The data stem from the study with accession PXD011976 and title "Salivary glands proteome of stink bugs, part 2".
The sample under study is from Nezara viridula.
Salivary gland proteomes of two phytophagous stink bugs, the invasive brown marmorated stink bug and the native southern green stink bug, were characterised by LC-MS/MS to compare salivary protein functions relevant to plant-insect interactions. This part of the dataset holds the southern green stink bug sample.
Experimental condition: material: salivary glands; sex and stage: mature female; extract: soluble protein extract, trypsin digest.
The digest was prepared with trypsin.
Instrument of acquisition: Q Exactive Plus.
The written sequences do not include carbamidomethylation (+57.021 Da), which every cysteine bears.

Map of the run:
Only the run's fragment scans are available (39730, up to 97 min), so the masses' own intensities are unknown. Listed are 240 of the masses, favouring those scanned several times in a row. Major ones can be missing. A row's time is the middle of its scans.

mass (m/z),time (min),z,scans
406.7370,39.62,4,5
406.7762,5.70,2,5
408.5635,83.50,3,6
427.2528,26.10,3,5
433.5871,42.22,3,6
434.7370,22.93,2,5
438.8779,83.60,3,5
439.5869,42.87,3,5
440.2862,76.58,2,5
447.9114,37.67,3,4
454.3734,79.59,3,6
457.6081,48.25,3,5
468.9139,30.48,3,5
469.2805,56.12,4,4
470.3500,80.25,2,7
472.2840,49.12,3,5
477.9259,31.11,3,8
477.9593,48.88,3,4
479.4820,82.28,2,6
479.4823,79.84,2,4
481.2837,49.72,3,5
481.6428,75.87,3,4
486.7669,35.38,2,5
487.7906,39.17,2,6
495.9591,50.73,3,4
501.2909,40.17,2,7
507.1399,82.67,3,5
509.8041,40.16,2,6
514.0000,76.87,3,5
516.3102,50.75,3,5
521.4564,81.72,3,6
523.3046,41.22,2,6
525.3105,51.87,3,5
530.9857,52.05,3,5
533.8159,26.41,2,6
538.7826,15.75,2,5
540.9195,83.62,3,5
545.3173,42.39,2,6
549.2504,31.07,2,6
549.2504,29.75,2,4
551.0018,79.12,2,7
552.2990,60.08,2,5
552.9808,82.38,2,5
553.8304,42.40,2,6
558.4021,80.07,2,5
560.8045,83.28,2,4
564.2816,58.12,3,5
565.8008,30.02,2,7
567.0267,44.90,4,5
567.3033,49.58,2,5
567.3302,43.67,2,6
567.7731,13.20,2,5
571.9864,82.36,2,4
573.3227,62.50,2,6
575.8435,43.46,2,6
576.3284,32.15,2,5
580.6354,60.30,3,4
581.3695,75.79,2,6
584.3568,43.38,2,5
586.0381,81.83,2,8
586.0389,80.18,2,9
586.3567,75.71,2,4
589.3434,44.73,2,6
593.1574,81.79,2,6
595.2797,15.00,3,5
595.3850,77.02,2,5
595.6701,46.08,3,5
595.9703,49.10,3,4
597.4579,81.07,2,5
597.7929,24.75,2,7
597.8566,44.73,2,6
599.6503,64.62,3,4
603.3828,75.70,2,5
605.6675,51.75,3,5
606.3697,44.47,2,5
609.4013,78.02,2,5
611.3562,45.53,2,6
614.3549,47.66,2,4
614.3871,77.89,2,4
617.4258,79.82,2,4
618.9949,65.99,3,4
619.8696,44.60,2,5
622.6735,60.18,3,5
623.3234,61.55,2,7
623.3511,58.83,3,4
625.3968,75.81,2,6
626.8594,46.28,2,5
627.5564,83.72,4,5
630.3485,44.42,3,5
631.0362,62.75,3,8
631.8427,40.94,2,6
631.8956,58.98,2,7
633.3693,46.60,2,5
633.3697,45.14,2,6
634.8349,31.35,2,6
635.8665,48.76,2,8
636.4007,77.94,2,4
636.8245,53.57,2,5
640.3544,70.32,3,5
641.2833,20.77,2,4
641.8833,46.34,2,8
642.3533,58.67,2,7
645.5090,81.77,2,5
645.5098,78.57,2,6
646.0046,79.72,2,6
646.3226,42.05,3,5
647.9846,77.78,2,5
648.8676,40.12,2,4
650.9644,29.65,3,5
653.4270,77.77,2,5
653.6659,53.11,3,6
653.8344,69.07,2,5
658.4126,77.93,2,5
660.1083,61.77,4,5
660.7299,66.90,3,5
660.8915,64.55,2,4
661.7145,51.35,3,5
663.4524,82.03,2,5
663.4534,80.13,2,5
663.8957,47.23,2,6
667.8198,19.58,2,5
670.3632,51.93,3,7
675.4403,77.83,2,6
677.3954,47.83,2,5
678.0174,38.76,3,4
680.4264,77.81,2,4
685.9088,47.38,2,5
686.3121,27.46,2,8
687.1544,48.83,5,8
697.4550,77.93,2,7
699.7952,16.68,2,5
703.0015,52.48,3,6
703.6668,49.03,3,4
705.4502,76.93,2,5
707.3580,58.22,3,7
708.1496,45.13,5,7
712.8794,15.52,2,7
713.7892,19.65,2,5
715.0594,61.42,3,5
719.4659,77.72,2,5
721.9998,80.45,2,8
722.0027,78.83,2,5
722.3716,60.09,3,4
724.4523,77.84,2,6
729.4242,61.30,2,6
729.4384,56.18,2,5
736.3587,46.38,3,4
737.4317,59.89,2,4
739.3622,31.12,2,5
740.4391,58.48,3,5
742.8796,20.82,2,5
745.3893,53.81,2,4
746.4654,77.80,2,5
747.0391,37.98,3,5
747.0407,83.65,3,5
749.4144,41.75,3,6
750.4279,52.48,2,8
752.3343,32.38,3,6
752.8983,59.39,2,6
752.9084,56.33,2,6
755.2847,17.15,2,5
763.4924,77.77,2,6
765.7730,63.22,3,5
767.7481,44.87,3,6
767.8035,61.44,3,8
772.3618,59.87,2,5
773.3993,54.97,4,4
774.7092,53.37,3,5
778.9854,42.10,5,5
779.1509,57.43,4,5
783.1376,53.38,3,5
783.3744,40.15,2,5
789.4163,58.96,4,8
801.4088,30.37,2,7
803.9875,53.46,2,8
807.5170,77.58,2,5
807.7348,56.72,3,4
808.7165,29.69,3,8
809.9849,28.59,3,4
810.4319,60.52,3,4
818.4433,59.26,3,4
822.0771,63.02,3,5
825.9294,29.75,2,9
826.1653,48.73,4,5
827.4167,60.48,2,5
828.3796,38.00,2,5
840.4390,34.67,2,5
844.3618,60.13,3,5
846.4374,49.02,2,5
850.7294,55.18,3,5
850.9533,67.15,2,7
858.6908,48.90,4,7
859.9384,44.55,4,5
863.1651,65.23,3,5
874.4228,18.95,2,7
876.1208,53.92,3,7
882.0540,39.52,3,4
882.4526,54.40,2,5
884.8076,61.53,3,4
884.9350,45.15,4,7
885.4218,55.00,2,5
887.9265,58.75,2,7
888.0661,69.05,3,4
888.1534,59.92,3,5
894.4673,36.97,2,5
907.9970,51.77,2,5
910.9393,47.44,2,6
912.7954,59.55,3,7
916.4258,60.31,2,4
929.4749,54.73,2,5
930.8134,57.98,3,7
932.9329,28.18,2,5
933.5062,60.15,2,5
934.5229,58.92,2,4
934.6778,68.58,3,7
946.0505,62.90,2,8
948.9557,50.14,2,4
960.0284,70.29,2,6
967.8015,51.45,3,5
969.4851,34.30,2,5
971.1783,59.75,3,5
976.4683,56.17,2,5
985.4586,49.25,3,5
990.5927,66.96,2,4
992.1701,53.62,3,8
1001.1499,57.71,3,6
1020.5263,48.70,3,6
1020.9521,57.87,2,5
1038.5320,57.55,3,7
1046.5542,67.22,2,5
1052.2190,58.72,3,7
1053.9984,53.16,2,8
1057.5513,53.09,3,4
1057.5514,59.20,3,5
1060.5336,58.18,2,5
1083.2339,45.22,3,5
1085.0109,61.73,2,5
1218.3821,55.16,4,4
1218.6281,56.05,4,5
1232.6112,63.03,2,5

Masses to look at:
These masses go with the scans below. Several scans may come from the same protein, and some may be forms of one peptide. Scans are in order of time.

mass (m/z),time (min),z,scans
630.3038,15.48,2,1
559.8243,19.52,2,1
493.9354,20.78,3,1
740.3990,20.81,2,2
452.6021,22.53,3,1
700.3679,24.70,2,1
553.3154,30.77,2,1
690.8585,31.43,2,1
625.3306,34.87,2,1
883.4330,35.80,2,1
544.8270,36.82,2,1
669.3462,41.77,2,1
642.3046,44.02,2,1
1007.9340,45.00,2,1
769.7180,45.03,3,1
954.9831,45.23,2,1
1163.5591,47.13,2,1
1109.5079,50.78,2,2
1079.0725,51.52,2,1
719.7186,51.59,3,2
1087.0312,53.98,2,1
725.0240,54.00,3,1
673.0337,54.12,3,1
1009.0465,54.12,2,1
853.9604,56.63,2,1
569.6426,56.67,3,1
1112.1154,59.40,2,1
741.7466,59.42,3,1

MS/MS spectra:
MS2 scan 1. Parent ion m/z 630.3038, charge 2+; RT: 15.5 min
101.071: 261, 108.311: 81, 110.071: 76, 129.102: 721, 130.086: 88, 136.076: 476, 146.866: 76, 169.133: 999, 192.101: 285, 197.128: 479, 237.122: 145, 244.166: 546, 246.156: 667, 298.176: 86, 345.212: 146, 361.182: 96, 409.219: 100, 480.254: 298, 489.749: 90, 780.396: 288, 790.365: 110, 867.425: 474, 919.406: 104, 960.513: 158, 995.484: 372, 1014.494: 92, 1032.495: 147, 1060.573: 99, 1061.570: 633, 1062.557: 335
Suggested sequence: YTQSNSVAYAR
Certainty: 0.99
Could also be: n/a
Annotated peaks: immonium Q 101.071, immonium Y 136.076, a2 237.122, y2 246.156, y3 409.219, y4 480.254, y7 780.396, y8 867.425, y9 995.484

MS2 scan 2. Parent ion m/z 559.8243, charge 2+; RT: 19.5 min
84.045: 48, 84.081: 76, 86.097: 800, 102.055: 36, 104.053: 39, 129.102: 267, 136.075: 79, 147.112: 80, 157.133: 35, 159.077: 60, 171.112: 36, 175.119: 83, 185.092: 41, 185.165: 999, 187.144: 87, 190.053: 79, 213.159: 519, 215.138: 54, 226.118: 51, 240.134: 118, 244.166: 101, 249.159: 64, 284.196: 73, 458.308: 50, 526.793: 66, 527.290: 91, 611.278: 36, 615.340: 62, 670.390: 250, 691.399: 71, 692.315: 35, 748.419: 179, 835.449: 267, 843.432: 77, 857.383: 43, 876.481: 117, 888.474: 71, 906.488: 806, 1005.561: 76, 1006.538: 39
Suggested sequence: IVASGGTSSVLK
Certainty: 0.99
Could also be: n/a
Annotated peaks: immonium K-NH3 84.081, immonium L/I 86.097, y1-H2O 129.102, y1 147.112, int AS 159.077, int VA 171.112, a2 185.165, b2 213.159, b3 284.196, y7 691.399, y8 748.419, y9 835.449, y10-H2O 888.474, y10 906.488, y11 1005.561

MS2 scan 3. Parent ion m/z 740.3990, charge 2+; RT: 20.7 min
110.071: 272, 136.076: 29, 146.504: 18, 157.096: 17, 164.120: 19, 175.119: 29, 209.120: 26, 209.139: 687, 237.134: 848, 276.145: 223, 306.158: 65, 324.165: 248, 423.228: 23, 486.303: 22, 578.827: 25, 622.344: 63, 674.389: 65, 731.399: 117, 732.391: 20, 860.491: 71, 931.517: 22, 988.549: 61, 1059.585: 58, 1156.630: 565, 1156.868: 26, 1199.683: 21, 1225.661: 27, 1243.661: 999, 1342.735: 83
Suggested sequence: HVSPAGASVSTPLTR
Certainty: 0.99
Could also be: n/a
Annotated peaks: immonium H 110.071, y1 175.119, a2 209.139, b2 237.134, b3-H2O 306.158, b3 324.165, y4 486.303, y12²⁺ 578.827, y13²⁺ 622.344, y6 674.389, prec-H2O²⁺ 731.399, y8 860.491, y9 931.517, y10 988.549, y11 1059.585, y12 1156.630, y13-H2O 1225.661, y13 1243.661, y14 1342.735

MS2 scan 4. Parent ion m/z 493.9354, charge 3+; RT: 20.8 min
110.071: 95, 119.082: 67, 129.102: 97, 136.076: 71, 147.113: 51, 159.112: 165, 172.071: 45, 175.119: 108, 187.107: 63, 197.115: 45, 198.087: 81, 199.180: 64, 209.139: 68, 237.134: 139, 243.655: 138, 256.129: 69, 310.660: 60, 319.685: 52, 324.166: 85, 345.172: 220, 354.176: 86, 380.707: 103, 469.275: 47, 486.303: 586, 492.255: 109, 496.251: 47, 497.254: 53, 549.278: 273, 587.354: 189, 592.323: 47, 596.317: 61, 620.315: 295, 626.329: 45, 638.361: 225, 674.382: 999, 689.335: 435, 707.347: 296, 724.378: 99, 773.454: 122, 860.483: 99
The same neutral mass as scan 3, at another charge and at about the same time. Shared peaks include scan 3's b2, b3, y1, y4, y6 and y8.
Suggested sequence: HVSPAGASVSTPLTR
Certainty: 0.99
Could also be: n/a
Annotated peaks: immonium H 110.071, int VS-CO 159.112, y1 175.119, int VS 187.107, a2 209.139, b2 237.134, y4²⁺ 243.655, int SPA 256.129, b7²⁺ 310.660, b3 324.166, b8-H2O²⁺ 345.172, b8²⁺ 354.176, y4-NH3 469.275, y4 486.303, b5 492.255, b6 549.278, y5 587.354, a7 592.323, b7 620.315, y6 674.382, b8-H2O 689.335, b8 707.347, y7 773.454, y8 860.483

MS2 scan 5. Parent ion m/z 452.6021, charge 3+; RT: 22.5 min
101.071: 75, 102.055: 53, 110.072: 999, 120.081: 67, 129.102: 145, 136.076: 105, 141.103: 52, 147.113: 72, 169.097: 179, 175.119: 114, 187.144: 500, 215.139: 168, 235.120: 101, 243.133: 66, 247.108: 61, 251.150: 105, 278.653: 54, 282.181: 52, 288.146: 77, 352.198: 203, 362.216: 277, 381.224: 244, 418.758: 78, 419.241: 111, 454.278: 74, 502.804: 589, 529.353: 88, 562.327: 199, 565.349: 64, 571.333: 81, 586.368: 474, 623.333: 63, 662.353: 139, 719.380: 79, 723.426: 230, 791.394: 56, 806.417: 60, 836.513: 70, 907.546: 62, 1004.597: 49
Suggested sequence: TLHPAIHGGILAR
Certainty: 0.99
Could also be: n/a
Annotated peaks: immonium H 110.072, int PA-CO 141.103, int PA 169.097, y1 175.119, a2 187.144, b2 215.139, int HP 235.120, int LH 251.150, int PAI 282.181, b3 352.198, y7²⁺ 362.216, y11³⁺ 381.224, y8²⁺ 418.758, int LHPA 419.241, y9²⁺ 454.278, y10²⁺ 502.804, y11²⁺ 571.333, y6 586.368, y7 723.426, y8 836.513, y9 907.546, y10 1004.597

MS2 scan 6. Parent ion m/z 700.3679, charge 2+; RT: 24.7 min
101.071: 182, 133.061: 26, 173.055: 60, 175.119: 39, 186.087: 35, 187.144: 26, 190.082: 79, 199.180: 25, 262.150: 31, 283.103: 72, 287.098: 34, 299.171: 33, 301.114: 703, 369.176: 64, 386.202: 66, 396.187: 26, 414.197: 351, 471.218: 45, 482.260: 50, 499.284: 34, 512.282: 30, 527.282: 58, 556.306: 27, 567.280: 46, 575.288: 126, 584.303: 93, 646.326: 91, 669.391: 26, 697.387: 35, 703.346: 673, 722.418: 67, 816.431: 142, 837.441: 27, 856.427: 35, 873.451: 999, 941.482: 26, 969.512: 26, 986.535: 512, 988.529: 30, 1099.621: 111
Suggested sequence: DGQIIGIGAGQQSR
Certainty: 0.99
Could also be: n/a
Annotated peaks: immonium Q 101.071, b2 173.055, y1 175.119, int GQ 186.087, y2 262.150, b3-H2O 283.103, int GQI 299.171, b3 301.114, a4 386.202, b4-H2O 396.187, b4 414.197, a5 499.284, b5 527.282, a6 556.306, b6-NH3 567.280, y5 575.288, b6 584.303, y6 646.326, a7 669.391, b7 697.387, y7 703.346, y8 816.431, y9-NH3 856.427, y9 873.451, y10-NH3 969.512, y10 986.535, y11 1099.621

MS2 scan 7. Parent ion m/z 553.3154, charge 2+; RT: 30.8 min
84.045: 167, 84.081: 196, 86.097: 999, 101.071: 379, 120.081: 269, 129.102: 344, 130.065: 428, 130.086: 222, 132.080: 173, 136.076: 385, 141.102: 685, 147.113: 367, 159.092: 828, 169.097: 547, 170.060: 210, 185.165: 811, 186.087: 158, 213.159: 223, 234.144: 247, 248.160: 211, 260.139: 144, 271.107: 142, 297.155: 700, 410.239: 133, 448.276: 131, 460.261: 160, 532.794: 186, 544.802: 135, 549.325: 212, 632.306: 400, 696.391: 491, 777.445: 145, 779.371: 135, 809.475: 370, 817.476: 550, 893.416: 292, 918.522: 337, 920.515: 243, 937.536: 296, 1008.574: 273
Suggested sequence: PAQIFTTLSK
Certainty: 0.99
Could also be: n/a
Annotated peaks: immonium Q-NH3 84.045, immonium K-NH3 84.081, immonium L/I 86.097, immonium Q 101.071, immonium F 120.081, y1-H2O 129.102, y1-NH3 130.086, a2 141.102, y1 147.113, b2 169.097, y2 234.144, b3 297.155, b4 410.239, y4 448.276, y8-H2O²⁺ 460.261, prec-NH3²⁺ 544.802, y5 549.325, y6 696.391, y7 809.475, y8-NH3 920.515, y8 937.536, y9 1008.574

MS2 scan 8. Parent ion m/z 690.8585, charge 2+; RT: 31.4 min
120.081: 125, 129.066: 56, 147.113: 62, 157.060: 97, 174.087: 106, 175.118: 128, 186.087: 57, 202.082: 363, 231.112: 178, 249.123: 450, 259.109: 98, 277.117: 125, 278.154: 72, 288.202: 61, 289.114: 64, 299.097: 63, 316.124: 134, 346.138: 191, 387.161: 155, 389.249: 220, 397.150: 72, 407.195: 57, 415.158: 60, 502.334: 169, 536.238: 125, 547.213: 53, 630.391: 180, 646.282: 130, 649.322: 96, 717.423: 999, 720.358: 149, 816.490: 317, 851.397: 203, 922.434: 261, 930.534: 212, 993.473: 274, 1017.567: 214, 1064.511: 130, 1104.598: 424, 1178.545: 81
Suggested sequence: EFSSNVSQITLR
Certainty: 0.99
Could also be: n/a
Annotated peaks: immonium F 120.081, y1 175.118, a2 249.123, b2-H2O 259.109, b2 277.117, y2 288.202, int SSN 289.114, b3-H2O 346.138, y3 389.249, y4 502.334, b5-H2O 547.213, y5 630.391, b6-H2O 646.282, y6 717.423, y7 816.490, y8 930.534, y9 1017.567, y10 1104.598
Further peaks fit a co-eluting peptide: NSNAAAMAIEEMK, charge 2, m/z 690.32; its peaks: y1 147.113, b2 202.082, y2 278.154, b3 316.124, b4 387.161, y3 407.195, y4 536.238, y5 649.322, y6 720.358, y7 851.397, y8 922.434, y9 993.473, y10 1064.511, y11 1178.545

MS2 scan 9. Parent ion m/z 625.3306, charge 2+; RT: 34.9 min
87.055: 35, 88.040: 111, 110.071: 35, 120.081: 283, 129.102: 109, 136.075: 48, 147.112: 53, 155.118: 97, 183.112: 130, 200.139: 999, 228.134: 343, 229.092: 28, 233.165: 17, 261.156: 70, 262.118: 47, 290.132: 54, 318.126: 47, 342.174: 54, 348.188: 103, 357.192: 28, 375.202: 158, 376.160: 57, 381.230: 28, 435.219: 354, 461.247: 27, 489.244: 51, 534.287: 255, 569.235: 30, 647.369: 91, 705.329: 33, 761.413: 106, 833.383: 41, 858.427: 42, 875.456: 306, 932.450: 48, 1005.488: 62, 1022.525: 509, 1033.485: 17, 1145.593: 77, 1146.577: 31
Suggested sequence: NLFNNIVSSNK
Certainty: 0.99
Could also be: n/a
Annotated peaks: a1 87.055, immonium F 120.081, y1-H2O 129.102, y1 147.112, a2 200.139, b2 228.134, int NN 229.092, y2 261.156, int FN 262.118, int NNI 342.174, y3 348.188, b3-H2O 357.192, b3 375.202, int FNN 376.160, y4 435.219, a4 461.247, b4 489.244, y5 534.287, y6 647.369, y7 761.413, y8-NH3 858.427, y8 875.456, y9 1022.525

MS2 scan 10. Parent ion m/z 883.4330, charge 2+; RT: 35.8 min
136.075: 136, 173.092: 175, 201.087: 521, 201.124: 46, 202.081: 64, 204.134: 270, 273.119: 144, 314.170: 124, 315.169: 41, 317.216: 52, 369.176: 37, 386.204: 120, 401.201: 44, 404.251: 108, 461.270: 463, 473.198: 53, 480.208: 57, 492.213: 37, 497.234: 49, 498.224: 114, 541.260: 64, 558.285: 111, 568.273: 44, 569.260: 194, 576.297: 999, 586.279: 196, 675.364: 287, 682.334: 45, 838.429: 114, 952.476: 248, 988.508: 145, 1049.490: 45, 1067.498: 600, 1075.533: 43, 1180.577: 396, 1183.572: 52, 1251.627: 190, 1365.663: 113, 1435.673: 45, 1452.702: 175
Suggested sequence: AEISNAIDNYVN(+0.98)GSLGK
Certainty: 0.99
Could also be: n/a
Annotated peaks: immonium Y 136.075, a2 173.092, b2 201.087, int IS 201.124, int SN 202.081, y2 204.134, int SNA 273.119, b3 314.170, y3 317.216, int ISNA 386.204, b4 401.201, y4 404.251, y5 461.270, b5-H2O 497.234, b5-NH3 498.224, y6-H2O 558.285, b6-H2O 568.273, b6-NH3 569.260, y6 576.297, b6 586.279, y7 675.364, b7-NH3 682.334, y8 838.429, y9 952.476, y10-H2O 1049.490, y10 1067.498, y11 1180.577, y12 1251.627, y13 1365.663, y14-NH3 1435.673, y14 1452.702

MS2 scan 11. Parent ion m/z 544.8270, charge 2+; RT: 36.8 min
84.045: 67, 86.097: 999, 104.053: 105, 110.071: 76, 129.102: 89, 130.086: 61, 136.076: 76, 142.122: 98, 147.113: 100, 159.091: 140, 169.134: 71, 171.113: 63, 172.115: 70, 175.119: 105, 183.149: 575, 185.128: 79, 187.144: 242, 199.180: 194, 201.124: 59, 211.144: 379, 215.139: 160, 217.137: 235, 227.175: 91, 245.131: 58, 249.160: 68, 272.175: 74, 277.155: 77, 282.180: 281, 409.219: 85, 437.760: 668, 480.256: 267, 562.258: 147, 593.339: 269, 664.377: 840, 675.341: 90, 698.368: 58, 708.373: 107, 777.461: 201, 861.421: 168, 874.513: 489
Suggested sequence: LTPLAIAYAR
Certainty: 0.99
Could also be: n/a
Annotated peaks: immonium L/I 86.097, immonium Y 136.076, y1 175.119, int PL-CO 183.149, int LA 185.128, a2 187.144, int PL 211.144, b2 215.139, int PLA 282.180, y3 409.219, y8²⁺ 437.760, y4 480.256, y5 593.339, y6 664.377, y7 777.461, y8 874.513

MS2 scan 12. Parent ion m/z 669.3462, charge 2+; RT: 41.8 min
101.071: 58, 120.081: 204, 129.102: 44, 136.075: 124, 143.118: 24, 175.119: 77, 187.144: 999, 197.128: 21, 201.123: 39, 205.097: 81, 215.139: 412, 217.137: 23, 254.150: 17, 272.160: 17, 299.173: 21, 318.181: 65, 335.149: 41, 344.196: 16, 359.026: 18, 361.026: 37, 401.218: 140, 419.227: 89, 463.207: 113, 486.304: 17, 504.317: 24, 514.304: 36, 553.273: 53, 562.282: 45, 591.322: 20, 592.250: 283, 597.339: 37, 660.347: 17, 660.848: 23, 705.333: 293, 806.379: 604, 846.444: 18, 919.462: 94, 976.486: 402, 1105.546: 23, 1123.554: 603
Suggested sequence: TIFGLTLEQCR
Certainty: 0.99
Could also be: n/a
Annotated peaks: immonium Q 101.071, immonium F 120.081, y1 175.119, a2 187.144, b2-H2O 197.128, int FG 205.097, b2 215.139, int GLT-H2O 254.150, int GLT 272.160, int IFG 318.181, y2 335.149, b3-H2O 344.196, b4-H2O 401.218, b4 419.227, y3 463.207, b5-H2O 514.304, y9-H2O²⁺ 553.273, y9²⁺ 562.282, y4 592.250, prec-H2O²⁺ 660.347, prec-H2O²⁺+i 660.848, y5 705.333, y6 806.379, y7 919.462, y8 976.486, y9-H2O 1105.546, y9 1123.554

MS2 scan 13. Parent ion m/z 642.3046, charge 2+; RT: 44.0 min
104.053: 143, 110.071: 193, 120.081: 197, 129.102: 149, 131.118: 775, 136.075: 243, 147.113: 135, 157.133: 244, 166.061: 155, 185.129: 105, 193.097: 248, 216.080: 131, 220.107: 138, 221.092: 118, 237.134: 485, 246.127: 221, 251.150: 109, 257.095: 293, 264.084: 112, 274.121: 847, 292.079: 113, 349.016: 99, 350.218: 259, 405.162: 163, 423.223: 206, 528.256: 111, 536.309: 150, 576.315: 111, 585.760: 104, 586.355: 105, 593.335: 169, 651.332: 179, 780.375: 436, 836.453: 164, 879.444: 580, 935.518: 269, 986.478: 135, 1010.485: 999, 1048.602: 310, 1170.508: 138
Suggested sequence: LCMVEDLFEK
Certainty: 0.99
Could also be: n/a
Annotated peaks: immonium M 104.053, immonium F 120.081, y1-H2O 129.102, y1 147.113, a2 246.127, int CM-CO 264.084, b2 274.121, int CM 292.079, b3 405.162, y3 423.223, y4 536.309, y9²⁺ 585.760, y5 651.332, y6 780.375, y7 879.444, y8 1010.485, y9 1170.508
Further peaks fit a co-eluting peptide: VHLVGLDIFSGK, charge 2, m/z 642.87; its peaks: b2 237.134, b3 350.218, y8 836.453, y9 935.518, y10 1048.602

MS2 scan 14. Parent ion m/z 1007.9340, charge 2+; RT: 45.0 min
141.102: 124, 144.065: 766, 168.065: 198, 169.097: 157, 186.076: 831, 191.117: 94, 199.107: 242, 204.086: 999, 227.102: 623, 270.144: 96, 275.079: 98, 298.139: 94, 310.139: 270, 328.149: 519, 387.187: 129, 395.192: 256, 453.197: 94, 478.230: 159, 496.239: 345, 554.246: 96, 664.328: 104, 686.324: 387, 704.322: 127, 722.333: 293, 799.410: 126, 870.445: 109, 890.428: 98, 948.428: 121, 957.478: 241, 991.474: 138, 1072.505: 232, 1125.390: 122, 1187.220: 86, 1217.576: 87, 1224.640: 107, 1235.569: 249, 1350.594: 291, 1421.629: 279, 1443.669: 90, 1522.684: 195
Suggested sequence: AFNCTADYDSAISNYFR
Certainty: 0.99
Could also be: n/a
Annotated peaks: a2 191.117, int DSAI 387.187, int ISNY 478.230, y5 686.324, y6 799.410, y7 870.445, y8 957.478, y9 1072.505, y10 1235.569, y11 1350.594, y12 1421.629, y13 1522.684

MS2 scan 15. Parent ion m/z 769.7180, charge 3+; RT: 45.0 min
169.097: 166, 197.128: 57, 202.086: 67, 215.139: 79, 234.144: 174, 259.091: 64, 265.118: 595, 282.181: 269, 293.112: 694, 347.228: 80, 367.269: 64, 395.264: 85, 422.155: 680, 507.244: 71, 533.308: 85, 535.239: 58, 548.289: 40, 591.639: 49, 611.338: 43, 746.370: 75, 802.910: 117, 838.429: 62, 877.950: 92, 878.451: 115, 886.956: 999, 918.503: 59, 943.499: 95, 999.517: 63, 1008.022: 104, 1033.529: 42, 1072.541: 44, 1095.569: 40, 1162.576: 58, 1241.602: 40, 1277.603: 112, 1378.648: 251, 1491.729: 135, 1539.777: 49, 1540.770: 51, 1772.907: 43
Suggested sequence: YEEIPALLTDEDKQEWLSK
Certainty: 0.99
Could also be: n/a
Annotated peaks: int PA 169.097, int LT-H2O 197.128, int LT 215.139, y2 234.144, int EE 259.091, a2 265.118, int IPA 282.181, b2 293.112, y3 347.228, int IPAL 395.264, b3 422.155, a4 507.244, y4 533.308, b4 535.239, int PALLTD 611.338, y12²⁺ 746.370, y13²⁺ 802.910, y14²⁺ 838.429, y15-H2O²⁺ 877.950, y15-H2O²⁺+i 878.451, y15²⁺ 886.956, y7 918.503, y16²⁺ 943.499, y17²⁺ 1008.022, y8 1033.529, y18²⁺ 1072.541, y9 1162.576, y10 1277.603, y11 1378.648, y12 1491.729, y15 1772.907

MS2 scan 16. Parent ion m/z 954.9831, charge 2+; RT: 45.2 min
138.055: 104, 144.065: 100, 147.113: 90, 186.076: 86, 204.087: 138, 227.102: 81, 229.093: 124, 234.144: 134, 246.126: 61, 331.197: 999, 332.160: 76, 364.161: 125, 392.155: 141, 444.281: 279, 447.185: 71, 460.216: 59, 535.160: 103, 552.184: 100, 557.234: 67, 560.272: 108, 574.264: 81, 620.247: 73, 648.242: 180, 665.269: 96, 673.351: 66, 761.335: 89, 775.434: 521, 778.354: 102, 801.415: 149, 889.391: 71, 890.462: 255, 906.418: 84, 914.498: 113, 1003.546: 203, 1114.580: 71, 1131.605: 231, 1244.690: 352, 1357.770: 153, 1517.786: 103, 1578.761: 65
Suggested sequence: GGNYCILQIDPAYIPSK
Certainty: 0.99
Could also be: n/a
Annotated peaks: y1 147.113, b3 229.093, y2 234.144, y3 331.197, int PAY 332.160, a4 364.161, b4 392.155, y4 444.281, int DPAY 447.185, b5-NH3 535.160, b5 552.184, b6-NH3 648.242, b6 665.269, b7-NH3 761.335, y7 775.434, b7 778.354, b8-NH3 889.391, y8 890.462, b8 906.418, y9 1003.546, y10-NH3 1114.580, y10 1131.605, y11 1244.690, y12 1357.770, b14 1578.761

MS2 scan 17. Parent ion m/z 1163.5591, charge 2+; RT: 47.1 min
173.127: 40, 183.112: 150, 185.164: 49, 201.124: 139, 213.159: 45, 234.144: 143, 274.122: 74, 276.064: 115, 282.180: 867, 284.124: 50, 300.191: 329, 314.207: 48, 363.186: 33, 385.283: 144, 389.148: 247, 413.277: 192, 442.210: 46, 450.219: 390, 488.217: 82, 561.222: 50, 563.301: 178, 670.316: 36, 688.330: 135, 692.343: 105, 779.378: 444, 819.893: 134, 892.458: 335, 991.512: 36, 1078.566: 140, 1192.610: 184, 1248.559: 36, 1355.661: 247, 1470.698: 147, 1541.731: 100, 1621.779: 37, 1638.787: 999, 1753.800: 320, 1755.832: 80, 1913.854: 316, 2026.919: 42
Suggested sequence: VTVICDPADYNSVISEISESK
Certainty: 0.99
Could also be: n/a
Annotated peaks: a2 173.127, b2-H2O 183.112, int VI-CO 185.164, b2 201.124, int VI 213.159, y2 234.144, int IC 274.122, int CD 276.064, b3-H2O 282.180, int DPA 284.124, b3 300.191, int TVI 314.207, y3 363.186, a4 385.283, int ICD 389.148, b4 413.277, y4 450.219, int VICD 488.217, y5 563.301, b6-H2O 670.316, b6 688.330, y6 692.343, y7 779.378, y15²⁺ 819.893, y8 892.458, y9 991.512, y10 1078.566, y11 1192.610, b11 1248.559, y12 1355.661, y13 1470.698, y14 1541.731, y15-NH3 1621.779, y15 1638.787, y16 1753.800, y17 1913.854, y18 2026.919

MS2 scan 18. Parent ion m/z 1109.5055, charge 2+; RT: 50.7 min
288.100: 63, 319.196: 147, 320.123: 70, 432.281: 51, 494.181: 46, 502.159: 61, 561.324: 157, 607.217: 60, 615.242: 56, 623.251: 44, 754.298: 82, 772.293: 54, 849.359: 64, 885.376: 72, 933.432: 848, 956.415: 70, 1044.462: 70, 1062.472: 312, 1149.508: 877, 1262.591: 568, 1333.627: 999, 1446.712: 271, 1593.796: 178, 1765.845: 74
Suggested sequence: MSSFGDFIALSEPCDEITAK
Certainty: 0.99
Could also be: n/a
Annotated peaks: b3-H2O 288.100, y3 319.196, int FGD 320.123, y4 432.281, int EPCD 502.159, y5 561.324, b6-H2O 607.217, int PCDEI 615.242, b7 772.293, b8 885.376, y8 933.432, b9 956.415, y9-H2O 1044.462, y9 1062.472, y10 1149.508, y11 1262.591, y12 1333.627, y13 1446.712

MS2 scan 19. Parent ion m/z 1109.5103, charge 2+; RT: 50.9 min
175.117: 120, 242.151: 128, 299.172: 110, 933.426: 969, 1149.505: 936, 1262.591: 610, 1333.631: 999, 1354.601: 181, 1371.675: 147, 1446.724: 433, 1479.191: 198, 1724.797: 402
The same precursor as scan 18 and at about the same time. The peaks in common include that scan's y8, y10, y11, y12 and y13.
Suggested sequence: MSSFGDFIALSEPCDEITAK
Certainty: 0.90
Could also be: n/a
Annotated peaks: y8 933.426, y10 1149.505, y11 1262.591, y12 1333.631, y13 1446.724

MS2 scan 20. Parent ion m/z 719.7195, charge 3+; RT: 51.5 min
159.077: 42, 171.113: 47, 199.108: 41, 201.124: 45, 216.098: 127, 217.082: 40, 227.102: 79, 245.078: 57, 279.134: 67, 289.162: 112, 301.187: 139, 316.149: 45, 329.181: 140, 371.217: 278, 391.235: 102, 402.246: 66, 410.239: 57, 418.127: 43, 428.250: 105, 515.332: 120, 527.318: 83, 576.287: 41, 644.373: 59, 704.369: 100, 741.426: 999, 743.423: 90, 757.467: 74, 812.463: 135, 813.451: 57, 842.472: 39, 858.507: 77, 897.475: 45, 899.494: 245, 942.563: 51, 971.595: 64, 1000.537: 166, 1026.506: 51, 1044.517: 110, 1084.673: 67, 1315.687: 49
Suggested sequence: SAGIVVSEVSDLTSAPEILGGR
Certainty: 0.99
Could also be: n/a
Annotated peaks: b2 159.077, int GI 171.113, int PE-CO 199.108, b3 216.098, int SE 217.082, int PE 227.102, y3 289.162, a4 301.187, int VSE 316.149, b4 329.181, y7²⁺ 371.217, y4 402.246, b5-H2O 410.239, b5 428.250, y5 515.332, b6 527.318, y6 644.373, y7 741.426, y8 812.463, y9 899.494, y10 1000.537, b11-H2O 1026.506, b11 1044.517, y13 1315.687

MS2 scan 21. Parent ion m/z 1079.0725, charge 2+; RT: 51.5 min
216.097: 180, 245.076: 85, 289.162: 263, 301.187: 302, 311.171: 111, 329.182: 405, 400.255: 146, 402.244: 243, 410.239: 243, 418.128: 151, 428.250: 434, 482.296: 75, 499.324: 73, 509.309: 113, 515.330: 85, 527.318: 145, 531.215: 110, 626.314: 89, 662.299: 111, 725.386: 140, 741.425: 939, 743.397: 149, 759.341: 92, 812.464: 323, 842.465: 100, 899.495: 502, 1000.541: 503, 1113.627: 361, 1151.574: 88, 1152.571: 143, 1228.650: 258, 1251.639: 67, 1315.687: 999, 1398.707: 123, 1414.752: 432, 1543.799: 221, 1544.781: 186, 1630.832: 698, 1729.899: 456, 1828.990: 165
The same neutral mass as scan 20, at another charge and at about the same time. Shared peaks include that scan's y3, y4, y5, y7, y8, y9, y10 and y13.
Suggested sequence: SAGIVVSEVSDLTSAPEILGGR
Certainty: 0.99
Could also be: n/a
Annotated peaks: b3 216.097, y3 289.162, a4 301.187, b4-H2O 311.171, b4 329.182, a5 400.255, y4 402.244, b5-H2O 410.239, b5 428.250, a6 499.324, b6-H2O 509.309, y5 515.330, b6 527.318, b8-H2O 725.386, y7 741.425, b8 743.397, y8 812.464, b9 842.465, y9 899.495, y10 1000.541, y11 1113.627, y12 1228.650, y13 1315.687, b15-H2O 1398.707, y14 1414.752, y15 1543.799, y16 1630.832, y17 1729.899

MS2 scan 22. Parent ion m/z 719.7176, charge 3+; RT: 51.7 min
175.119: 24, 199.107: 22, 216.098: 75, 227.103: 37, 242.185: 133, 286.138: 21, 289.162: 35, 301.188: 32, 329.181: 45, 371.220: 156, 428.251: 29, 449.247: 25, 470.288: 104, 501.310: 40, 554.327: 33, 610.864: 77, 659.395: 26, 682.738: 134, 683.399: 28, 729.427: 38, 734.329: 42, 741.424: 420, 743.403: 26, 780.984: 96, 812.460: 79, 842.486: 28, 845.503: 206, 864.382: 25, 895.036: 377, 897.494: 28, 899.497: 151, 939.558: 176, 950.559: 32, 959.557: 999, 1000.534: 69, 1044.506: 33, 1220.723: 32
Same neutral mass as scan 21, at another charge and at about the same time. The peaks in common include that scan's b4, b5, b8, y3, y7, y8, y9 and y10.
Suggested sequence: SAGIVVSEVSDLTSAPEILGGR
Certainty: 0.99
Could also be: n/a
Annotated peaks: y1 175.119, b3 216.098, y3 289.162, a4 301.188, b4 329.181, y7²⁺ 371.220, b5 428.251, y7 741.424, b8 743.403, y8 812.460, y9 899.497, y10 1000.534, b11 1044.506

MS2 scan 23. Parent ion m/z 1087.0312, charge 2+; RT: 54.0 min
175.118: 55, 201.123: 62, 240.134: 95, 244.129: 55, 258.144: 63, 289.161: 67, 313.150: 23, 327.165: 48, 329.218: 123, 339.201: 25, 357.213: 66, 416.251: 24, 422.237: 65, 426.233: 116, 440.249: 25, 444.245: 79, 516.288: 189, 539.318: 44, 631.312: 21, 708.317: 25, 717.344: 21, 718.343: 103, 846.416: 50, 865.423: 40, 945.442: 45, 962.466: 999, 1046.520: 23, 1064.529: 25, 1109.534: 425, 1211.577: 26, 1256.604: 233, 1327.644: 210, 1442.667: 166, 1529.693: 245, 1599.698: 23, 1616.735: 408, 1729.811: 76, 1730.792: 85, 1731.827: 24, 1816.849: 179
Suggested sequence: LSGVSLSSDAFFPFSDNINR
Certainty: 0.99
Could also be: n/a
Annotated peaks: y1 175.118, b2 201.123, b3-H2O 240.134, int SGV 244.129, b3 258.144, y2 289.161, a4 329.218, b4-H2O 339.201, b4 357.213, a5 416.251, b5-H2O 426.233, b5 444.245, y4 516.288, b6-H2O 539.318, y5 631.312, y6 718.343, b9 846.416, y7 865.423, y8-NH3 945.442, y8 962.466, b11-H2O 1046.520, b11 1064.529, y9 1109.534, b12 1211.577, y10 1256.604, y11 1327.644, y12 1442.667, y13 1529.693, y14-NH3 1599.698, y14 1616.735, y15 1729.811, y16 1816.849

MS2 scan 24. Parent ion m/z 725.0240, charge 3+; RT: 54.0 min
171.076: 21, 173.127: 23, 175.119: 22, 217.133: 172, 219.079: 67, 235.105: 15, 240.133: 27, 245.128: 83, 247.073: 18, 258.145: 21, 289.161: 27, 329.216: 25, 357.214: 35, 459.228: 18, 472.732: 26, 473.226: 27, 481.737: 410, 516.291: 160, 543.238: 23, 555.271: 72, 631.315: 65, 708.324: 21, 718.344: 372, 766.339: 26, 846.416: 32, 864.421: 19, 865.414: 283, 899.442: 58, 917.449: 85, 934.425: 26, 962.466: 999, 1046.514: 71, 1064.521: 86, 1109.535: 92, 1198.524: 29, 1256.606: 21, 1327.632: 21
Same neutral mass as scan 23, in a different charge state and at about the same time. Recurring here: scan 23's y4, y5, y6, y7, y8, y9, y10 and y11.
Suggested sequence: LSGVSLSSDAFFPFSDNINR
Certainty: 0.99
Could also be: n/a
Annotated peaks: a2 173.127, y1 175.119, int FP-CO 217.133, int FS 235.105, b3-H2O 240.133, int FP 245.128, b3 258.145, y2 289.161, a4 329.216, b4 357.214, y8-H2O²⁺ 472.732, y8-NH3²⁺ 473.226, y8²⁺ 481.737, y4 516.291, y9²⁺ 555.271, y5 631.315, y6 718.344, b9 846.416, y7 865.414, b10-H2O 899.442, b10 917.449, y8 962.466, b11-H2O 1046.514, b11 1064.521, y9 1109.535, y10 1256.606, y11 1327.632

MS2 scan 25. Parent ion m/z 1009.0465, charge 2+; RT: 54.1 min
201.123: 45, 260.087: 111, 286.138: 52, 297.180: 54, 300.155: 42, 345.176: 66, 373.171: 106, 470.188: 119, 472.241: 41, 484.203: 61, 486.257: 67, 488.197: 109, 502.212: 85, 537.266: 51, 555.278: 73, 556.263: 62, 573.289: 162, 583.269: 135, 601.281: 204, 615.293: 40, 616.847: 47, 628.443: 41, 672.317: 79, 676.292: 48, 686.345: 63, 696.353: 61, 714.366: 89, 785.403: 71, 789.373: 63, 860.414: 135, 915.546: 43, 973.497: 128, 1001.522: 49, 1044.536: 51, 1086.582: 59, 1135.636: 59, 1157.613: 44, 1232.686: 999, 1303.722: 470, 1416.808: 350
Suggested sequence: EVSDGIIAPGYSEAALALLK
Certainty: 0.90
Could also be: n/a
Annotated peaks: a2 201.123, int SDG 260.087, int DGI 286.138, int SDGI 373.171, b5-H2O 470.188, b5 488.197, a6 573.289, b6-H2O 583.269, b6 601.281, y12²⁺ 616.847, y6 628.443, b7-H2O 696.353, b7 714.366, b8 785.403, y9 915.546, y11 1135.636, y12 1232.686, y13 1303.722, y14 1416.808

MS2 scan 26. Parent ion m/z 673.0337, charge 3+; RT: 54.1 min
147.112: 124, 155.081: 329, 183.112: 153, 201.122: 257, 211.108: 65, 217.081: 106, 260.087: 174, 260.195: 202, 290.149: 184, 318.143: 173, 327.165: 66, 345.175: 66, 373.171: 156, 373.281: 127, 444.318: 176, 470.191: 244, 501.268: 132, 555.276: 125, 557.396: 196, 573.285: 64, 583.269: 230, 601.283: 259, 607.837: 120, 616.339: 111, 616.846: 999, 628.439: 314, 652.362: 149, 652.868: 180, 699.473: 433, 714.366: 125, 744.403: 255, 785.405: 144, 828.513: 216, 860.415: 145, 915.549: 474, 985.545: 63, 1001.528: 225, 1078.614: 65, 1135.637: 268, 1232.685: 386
Same neutral mass as scan 25, in a different charge state and at about the same time. Recurring here: scan 25's b6, b7, b8, y6, y9, y11, y12 and y12²⁺.
Suggested sequence: EVSDGIIAPGYSEAALALLK
Certainty: 0.99
Could also be: n/a
Annotated peaks: y1 147.112, int PG 155.081, a2 201.122, b2-H2O 211.108, int SE 217.081, int SDG 260.087, y2 260.195, int PGY 318.143, int SDGI 373.171, y3 373.281, y4 444.318, b5-H2O 470.191, y5 557.396, a6 573.285, b6-H2O 583.269, b6 601.283, y12-H2O²⁺ 607.837, y12²⁺ 616.846, y6 628.439, y13²⁺ 652.362, y13²⁺+i 652.868, y7 699.473, b7 714.366, b8 785.405, y8 828.513, y9 915.549, y10 1078.614, y11 1135.637, y12 1232.685

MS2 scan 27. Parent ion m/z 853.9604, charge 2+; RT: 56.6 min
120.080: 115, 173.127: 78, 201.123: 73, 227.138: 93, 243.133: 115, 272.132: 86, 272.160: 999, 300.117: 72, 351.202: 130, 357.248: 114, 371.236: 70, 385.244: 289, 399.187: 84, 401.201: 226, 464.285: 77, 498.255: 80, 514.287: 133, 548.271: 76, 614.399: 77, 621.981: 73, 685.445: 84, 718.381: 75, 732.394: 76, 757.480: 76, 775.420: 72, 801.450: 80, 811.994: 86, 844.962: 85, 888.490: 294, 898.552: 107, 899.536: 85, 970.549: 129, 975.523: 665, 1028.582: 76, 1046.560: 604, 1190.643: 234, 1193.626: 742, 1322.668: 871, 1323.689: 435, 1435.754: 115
Suggested sequence: TGLIEFASSLSHLGFK
Certainty: 0.99
Could also be: n/a
Annotated peaks: immonium F 120.080, int SL-CO 173.127, int SL 201.123, int IE 243.133, b3 272.160, y3 351.202, a4 357.248, b4 385.244, y4 464.285, b5 514.287, y13²⁺ 718.381, b7 732.394, y8 888.490, y9 975.523, y10 1046.560, y11 1193.626, y12 1322.668, y13 1435.754

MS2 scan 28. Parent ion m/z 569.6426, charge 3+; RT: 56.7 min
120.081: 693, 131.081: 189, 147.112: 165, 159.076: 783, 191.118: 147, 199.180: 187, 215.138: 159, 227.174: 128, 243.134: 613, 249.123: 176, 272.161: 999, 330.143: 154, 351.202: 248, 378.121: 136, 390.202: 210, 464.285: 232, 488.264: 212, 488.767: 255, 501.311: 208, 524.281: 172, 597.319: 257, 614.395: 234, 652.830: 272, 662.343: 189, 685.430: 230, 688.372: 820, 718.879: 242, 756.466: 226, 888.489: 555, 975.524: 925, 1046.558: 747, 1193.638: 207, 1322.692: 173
The same neutral mass as scan 27, at another charge and at about the same time. The peaks in common include scan 27's b3, y3, y4, y8, y9, y10 and y11.
Suggested sequence: TGLIEFASSLSHLGFK
Certainty: 0.99
Could also be: n/a
Annotated peaks: immonium F 120.081, a2 131.081, y1 147.112, b2 159.076, int LI-CO 199.180, int IE-CO 215.138, int LI 227.174, int IE 243.134, b3 272.161, y3 351.202, int IEF 390.202, y4 464.285, y9²⁺ 488.264, y9²⁺+i 488.767, y11²⁺ 597.319, y12-H2O²⁺ 652.830, y6 688.372, y8 888.489, y9 975.524, y10 1046.558, y11 1193.638
Further peaks fit a co-eluting peptide: SETVVYEAAAALVNLR, charge 3, m/z 569.31; its peaks: y4 501.311, y5 614.395, y6 685.430, y7 756.466

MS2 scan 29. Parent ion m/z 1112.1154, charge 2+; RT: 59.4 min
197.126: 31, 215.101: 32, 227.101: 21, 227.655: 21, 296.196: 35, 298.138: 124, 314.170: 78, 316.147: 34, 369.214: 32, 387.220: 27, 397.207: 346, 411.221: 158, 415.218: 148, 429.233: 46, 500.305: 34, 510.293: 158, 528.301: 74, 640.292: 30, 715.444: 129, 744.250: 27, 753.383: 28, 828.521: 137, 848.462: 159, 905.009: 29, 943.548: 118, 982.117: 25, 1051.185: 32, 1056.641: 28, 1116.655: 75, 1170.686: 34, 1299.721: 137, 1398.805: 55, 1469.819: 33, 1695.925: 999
Suggested sequence: VDVTIPEAVENIDIGGVTLLR
Certainty: 0.99
Could also be: n/a
Annotated peaks: b2 215.101, int PE 227.101, int PEA 298.138, b3 314.170, int DVT 316.147, a4 387.220, b4-H2O 397.207, int IPEA 411.221, b4 415.218, int DVTI 429.233, a5 500.305, b5-H2O 510.293, b5 528.301, int PEAVEN 640.292, y7 715.444, y8 828.521, y16²⁺ 848.462, y17²⁺ 905.009, y9 943.548, y10 1056.641, y11 1170.686, y12 1299.721, y13 1398.805, y14 1469.819, y16 1695.925

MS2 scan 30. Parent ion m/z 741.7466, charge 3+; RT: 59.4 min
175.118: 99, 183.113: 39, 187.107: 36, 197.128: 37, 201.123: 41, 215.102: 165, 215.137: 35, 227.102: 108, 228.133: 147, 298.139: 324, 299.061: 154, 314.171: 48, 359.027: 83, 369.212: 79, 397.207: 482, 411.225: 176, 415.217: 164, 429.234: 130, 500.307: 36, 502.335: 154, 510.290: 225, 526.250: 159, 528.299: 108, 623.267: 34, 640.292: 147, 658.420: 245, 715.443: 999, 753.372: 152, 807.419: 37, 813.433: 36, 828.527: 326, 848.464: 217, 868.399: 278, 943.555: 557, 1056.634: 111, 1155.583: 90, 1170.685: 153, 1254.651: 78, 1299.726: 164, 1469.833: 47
Same neutral mass as scan 29, at another charge and at about the same time. The peaks in common include scan 29's y7, y8, y9, y10, y11, y12, y14 and y16²⁺.
Suggested sequence: VDVTIPEAVENIDIGGVTLLR
Certainty: 0.99
Could also be: n/a
Annotated peaks: y1 175.118, int VT-H2O 183.113, a2 187.107, int TI-H2O 197.128, int VT 201.123, b2 215.102, int TI 215.137, int PE 227.102, int NI 228.133, int PEA 298.139, b3 314.171, b4-H2O 397.207, int IPEA 411.225, b4 415.217, int DVTI 429.234, a5 500.307, y4 502.335, b5-H2O 510.290, int PEAVE 526.250, b5 528.299, int PEAVEN 640.292, y6 658.420, y7 715.443, b8-H2O 807.419, y8 828.527, y16²⁺ 848.464, y9 943.555, y10 1056.634, y11 1170.685, y12 1299.726, y14 1469.833

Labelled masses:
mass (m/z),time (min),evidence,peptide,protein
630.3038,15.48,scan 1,YTQSNSVAYAR,Bifunctional purine biosynthesis protein ATIC (A0A9P0MQ80)
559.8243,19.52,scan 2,IVASGGTSSVLK,Bifunctional purine biosynthesis protein ATIC (A0A9P0MQ80)
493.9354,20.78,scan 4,HVSPAGASVSTPLTR,Bifunctional purine biosynthesis protein ATIC (A0A9P0MQ80)
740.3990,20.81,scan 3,HVSPAGASVSTPLTR,Bifunctional purine biosynthesis protein ATIC (A0A9P0MQ80)
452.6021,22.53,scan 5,TLHPAIHGGILAR,Bifunctional purine biosynthesis protein ATIC (A0A9P0MQ80)
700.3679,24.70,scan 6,DGQIIGIGAGQQSR,Bifunctional purine biosynthesis protein ATIC (A0A9P0MQ80)
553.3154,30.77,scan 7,PAQIFTTLSK,Bifunctional purine biosynthesis protein ATIC (A0A9P0MQ80)
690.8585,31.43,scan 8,EFSSNVSQITLR,Bifunctional purine biosynthesis protein ATIC (A0A9P0MQ80)
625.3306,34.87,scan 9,NLFNNIVSSNK,Bifunctional purine biosynthesis protein ATIC (A0A9P0MQ80)
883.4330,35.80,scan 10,AEISNAIDNYVN(+0.98)GSLGK,Bifunctional purine biosynthesis protein ATIC (A0A9P0MQ80)
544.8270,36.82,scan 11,LTPLAIAYAR,Bifunctional purine biosynthesis protein ATIC (A0A9P0MQ80)
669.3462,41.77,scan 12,TIFGLTLEQCR,Bifunctional purine biosynthesis protein ATIC (A0A9P0MQ80)
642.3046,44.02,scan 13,LCMVEDLFEK,Bifunctional purine biosynthesis protein ATIC (A0A9P0MQ80)
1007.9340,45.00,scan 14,AFNCTADYDSAISNYFR,Bifunctional purine biosynthesis protein ATIC (A0A9P0MQ80)
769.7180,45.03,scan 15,YEEIPALLTDEDKQEWLSK,Bifunctional purine biosynthesis protein ATIC (A0A9P0MQ80)
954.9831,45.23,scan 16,GGNYCILQIDPAYIPSK,Bifunctional purine biosynthesis protein ATIC (A0A9P0MQ80)
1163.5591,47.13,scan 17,VTVICDPADYNSVISEISESK,Bifunctional purine biosynthesis protein ATIC (A0A9P0MQ80)
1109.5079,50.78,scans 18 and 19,MSSFGDFIALSEPCDEITAK,Bifunctional purine biosynthesis protein ATIC (A0A9P0MQ80)
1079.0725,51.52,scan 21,SAGIVVSEVSDLTSAPEILGGR,Bifunctional purine biosynthesis protein ATIC (A0A9P0MQ80)
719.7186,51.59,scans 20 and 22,SAGIVVSEVSDLTSAPEILGGR,Bifunctional purine biosynthesis protein ATIC (A0A9P0MQ80)
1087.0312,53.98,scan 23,LSGVSLSSDAFFPFSDNINR,Bifunctional purine biosynthesis protein ATIC (A0A9P0MQ80)
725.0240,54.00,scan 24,LSGVSLSSDAFFPFSDNINR,Bifunctional purine biosynthesis protein ATIC (A0A9P0MQ80)
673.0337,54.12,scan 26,EVSDGIIAPGYSEAALALLK,Bifunctional purine biosynthesis protein ATIC (A0A9P0MQ80)
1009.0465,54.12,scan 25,EVSDGIIAPGYSEAALALLK,Bifunctional purine biosynthesis protein ATIC (A0A9P0MQ80)
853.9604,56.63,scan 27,TGLIEFASSLSHLGFK,Bifunctional purine biosynthesis protein ATIC (A0A9P0MQ80)
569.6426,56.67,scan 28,TGLIEFASSLSHLGFK,Bifunctional purine biosynthesis protein ATIC (A0A9P0MQ80)
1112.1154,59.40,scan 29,VDVTIPEAVENIDIGGVTLLR,Bifunctional purine biosynthesis protein ATIC (A0A9P0MQ80)
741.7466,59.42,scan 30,VDVTIPEAVENIDIGGVTLLR,Bifunctional purine biosynthesis protein ATIC (A0A9P0MQ80)

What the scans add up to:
- Scans 1, 2, 3, 4, 5, 6, 7, 8, 9, 10, 11, 12, 13, 14, 15, 16, 17, 18, 19, 20, 21, 22, 23, 24, 25, 26, 27, 28, 29 and 30: 22 peptides of Bifunctional purine biosynthesis protein ATIC (NEZAVI_LOCUS11841, A0A9P0MQ80). These scans cover residues 19-68, 71-83, 117-137, 146-166, 182-198, 200-211, 220-229, 271-285, 290-309, 316-335, 340-359, 363-379, 384-394, 402-412, 431-455, 489-505 and 516-554 of its 596 residues.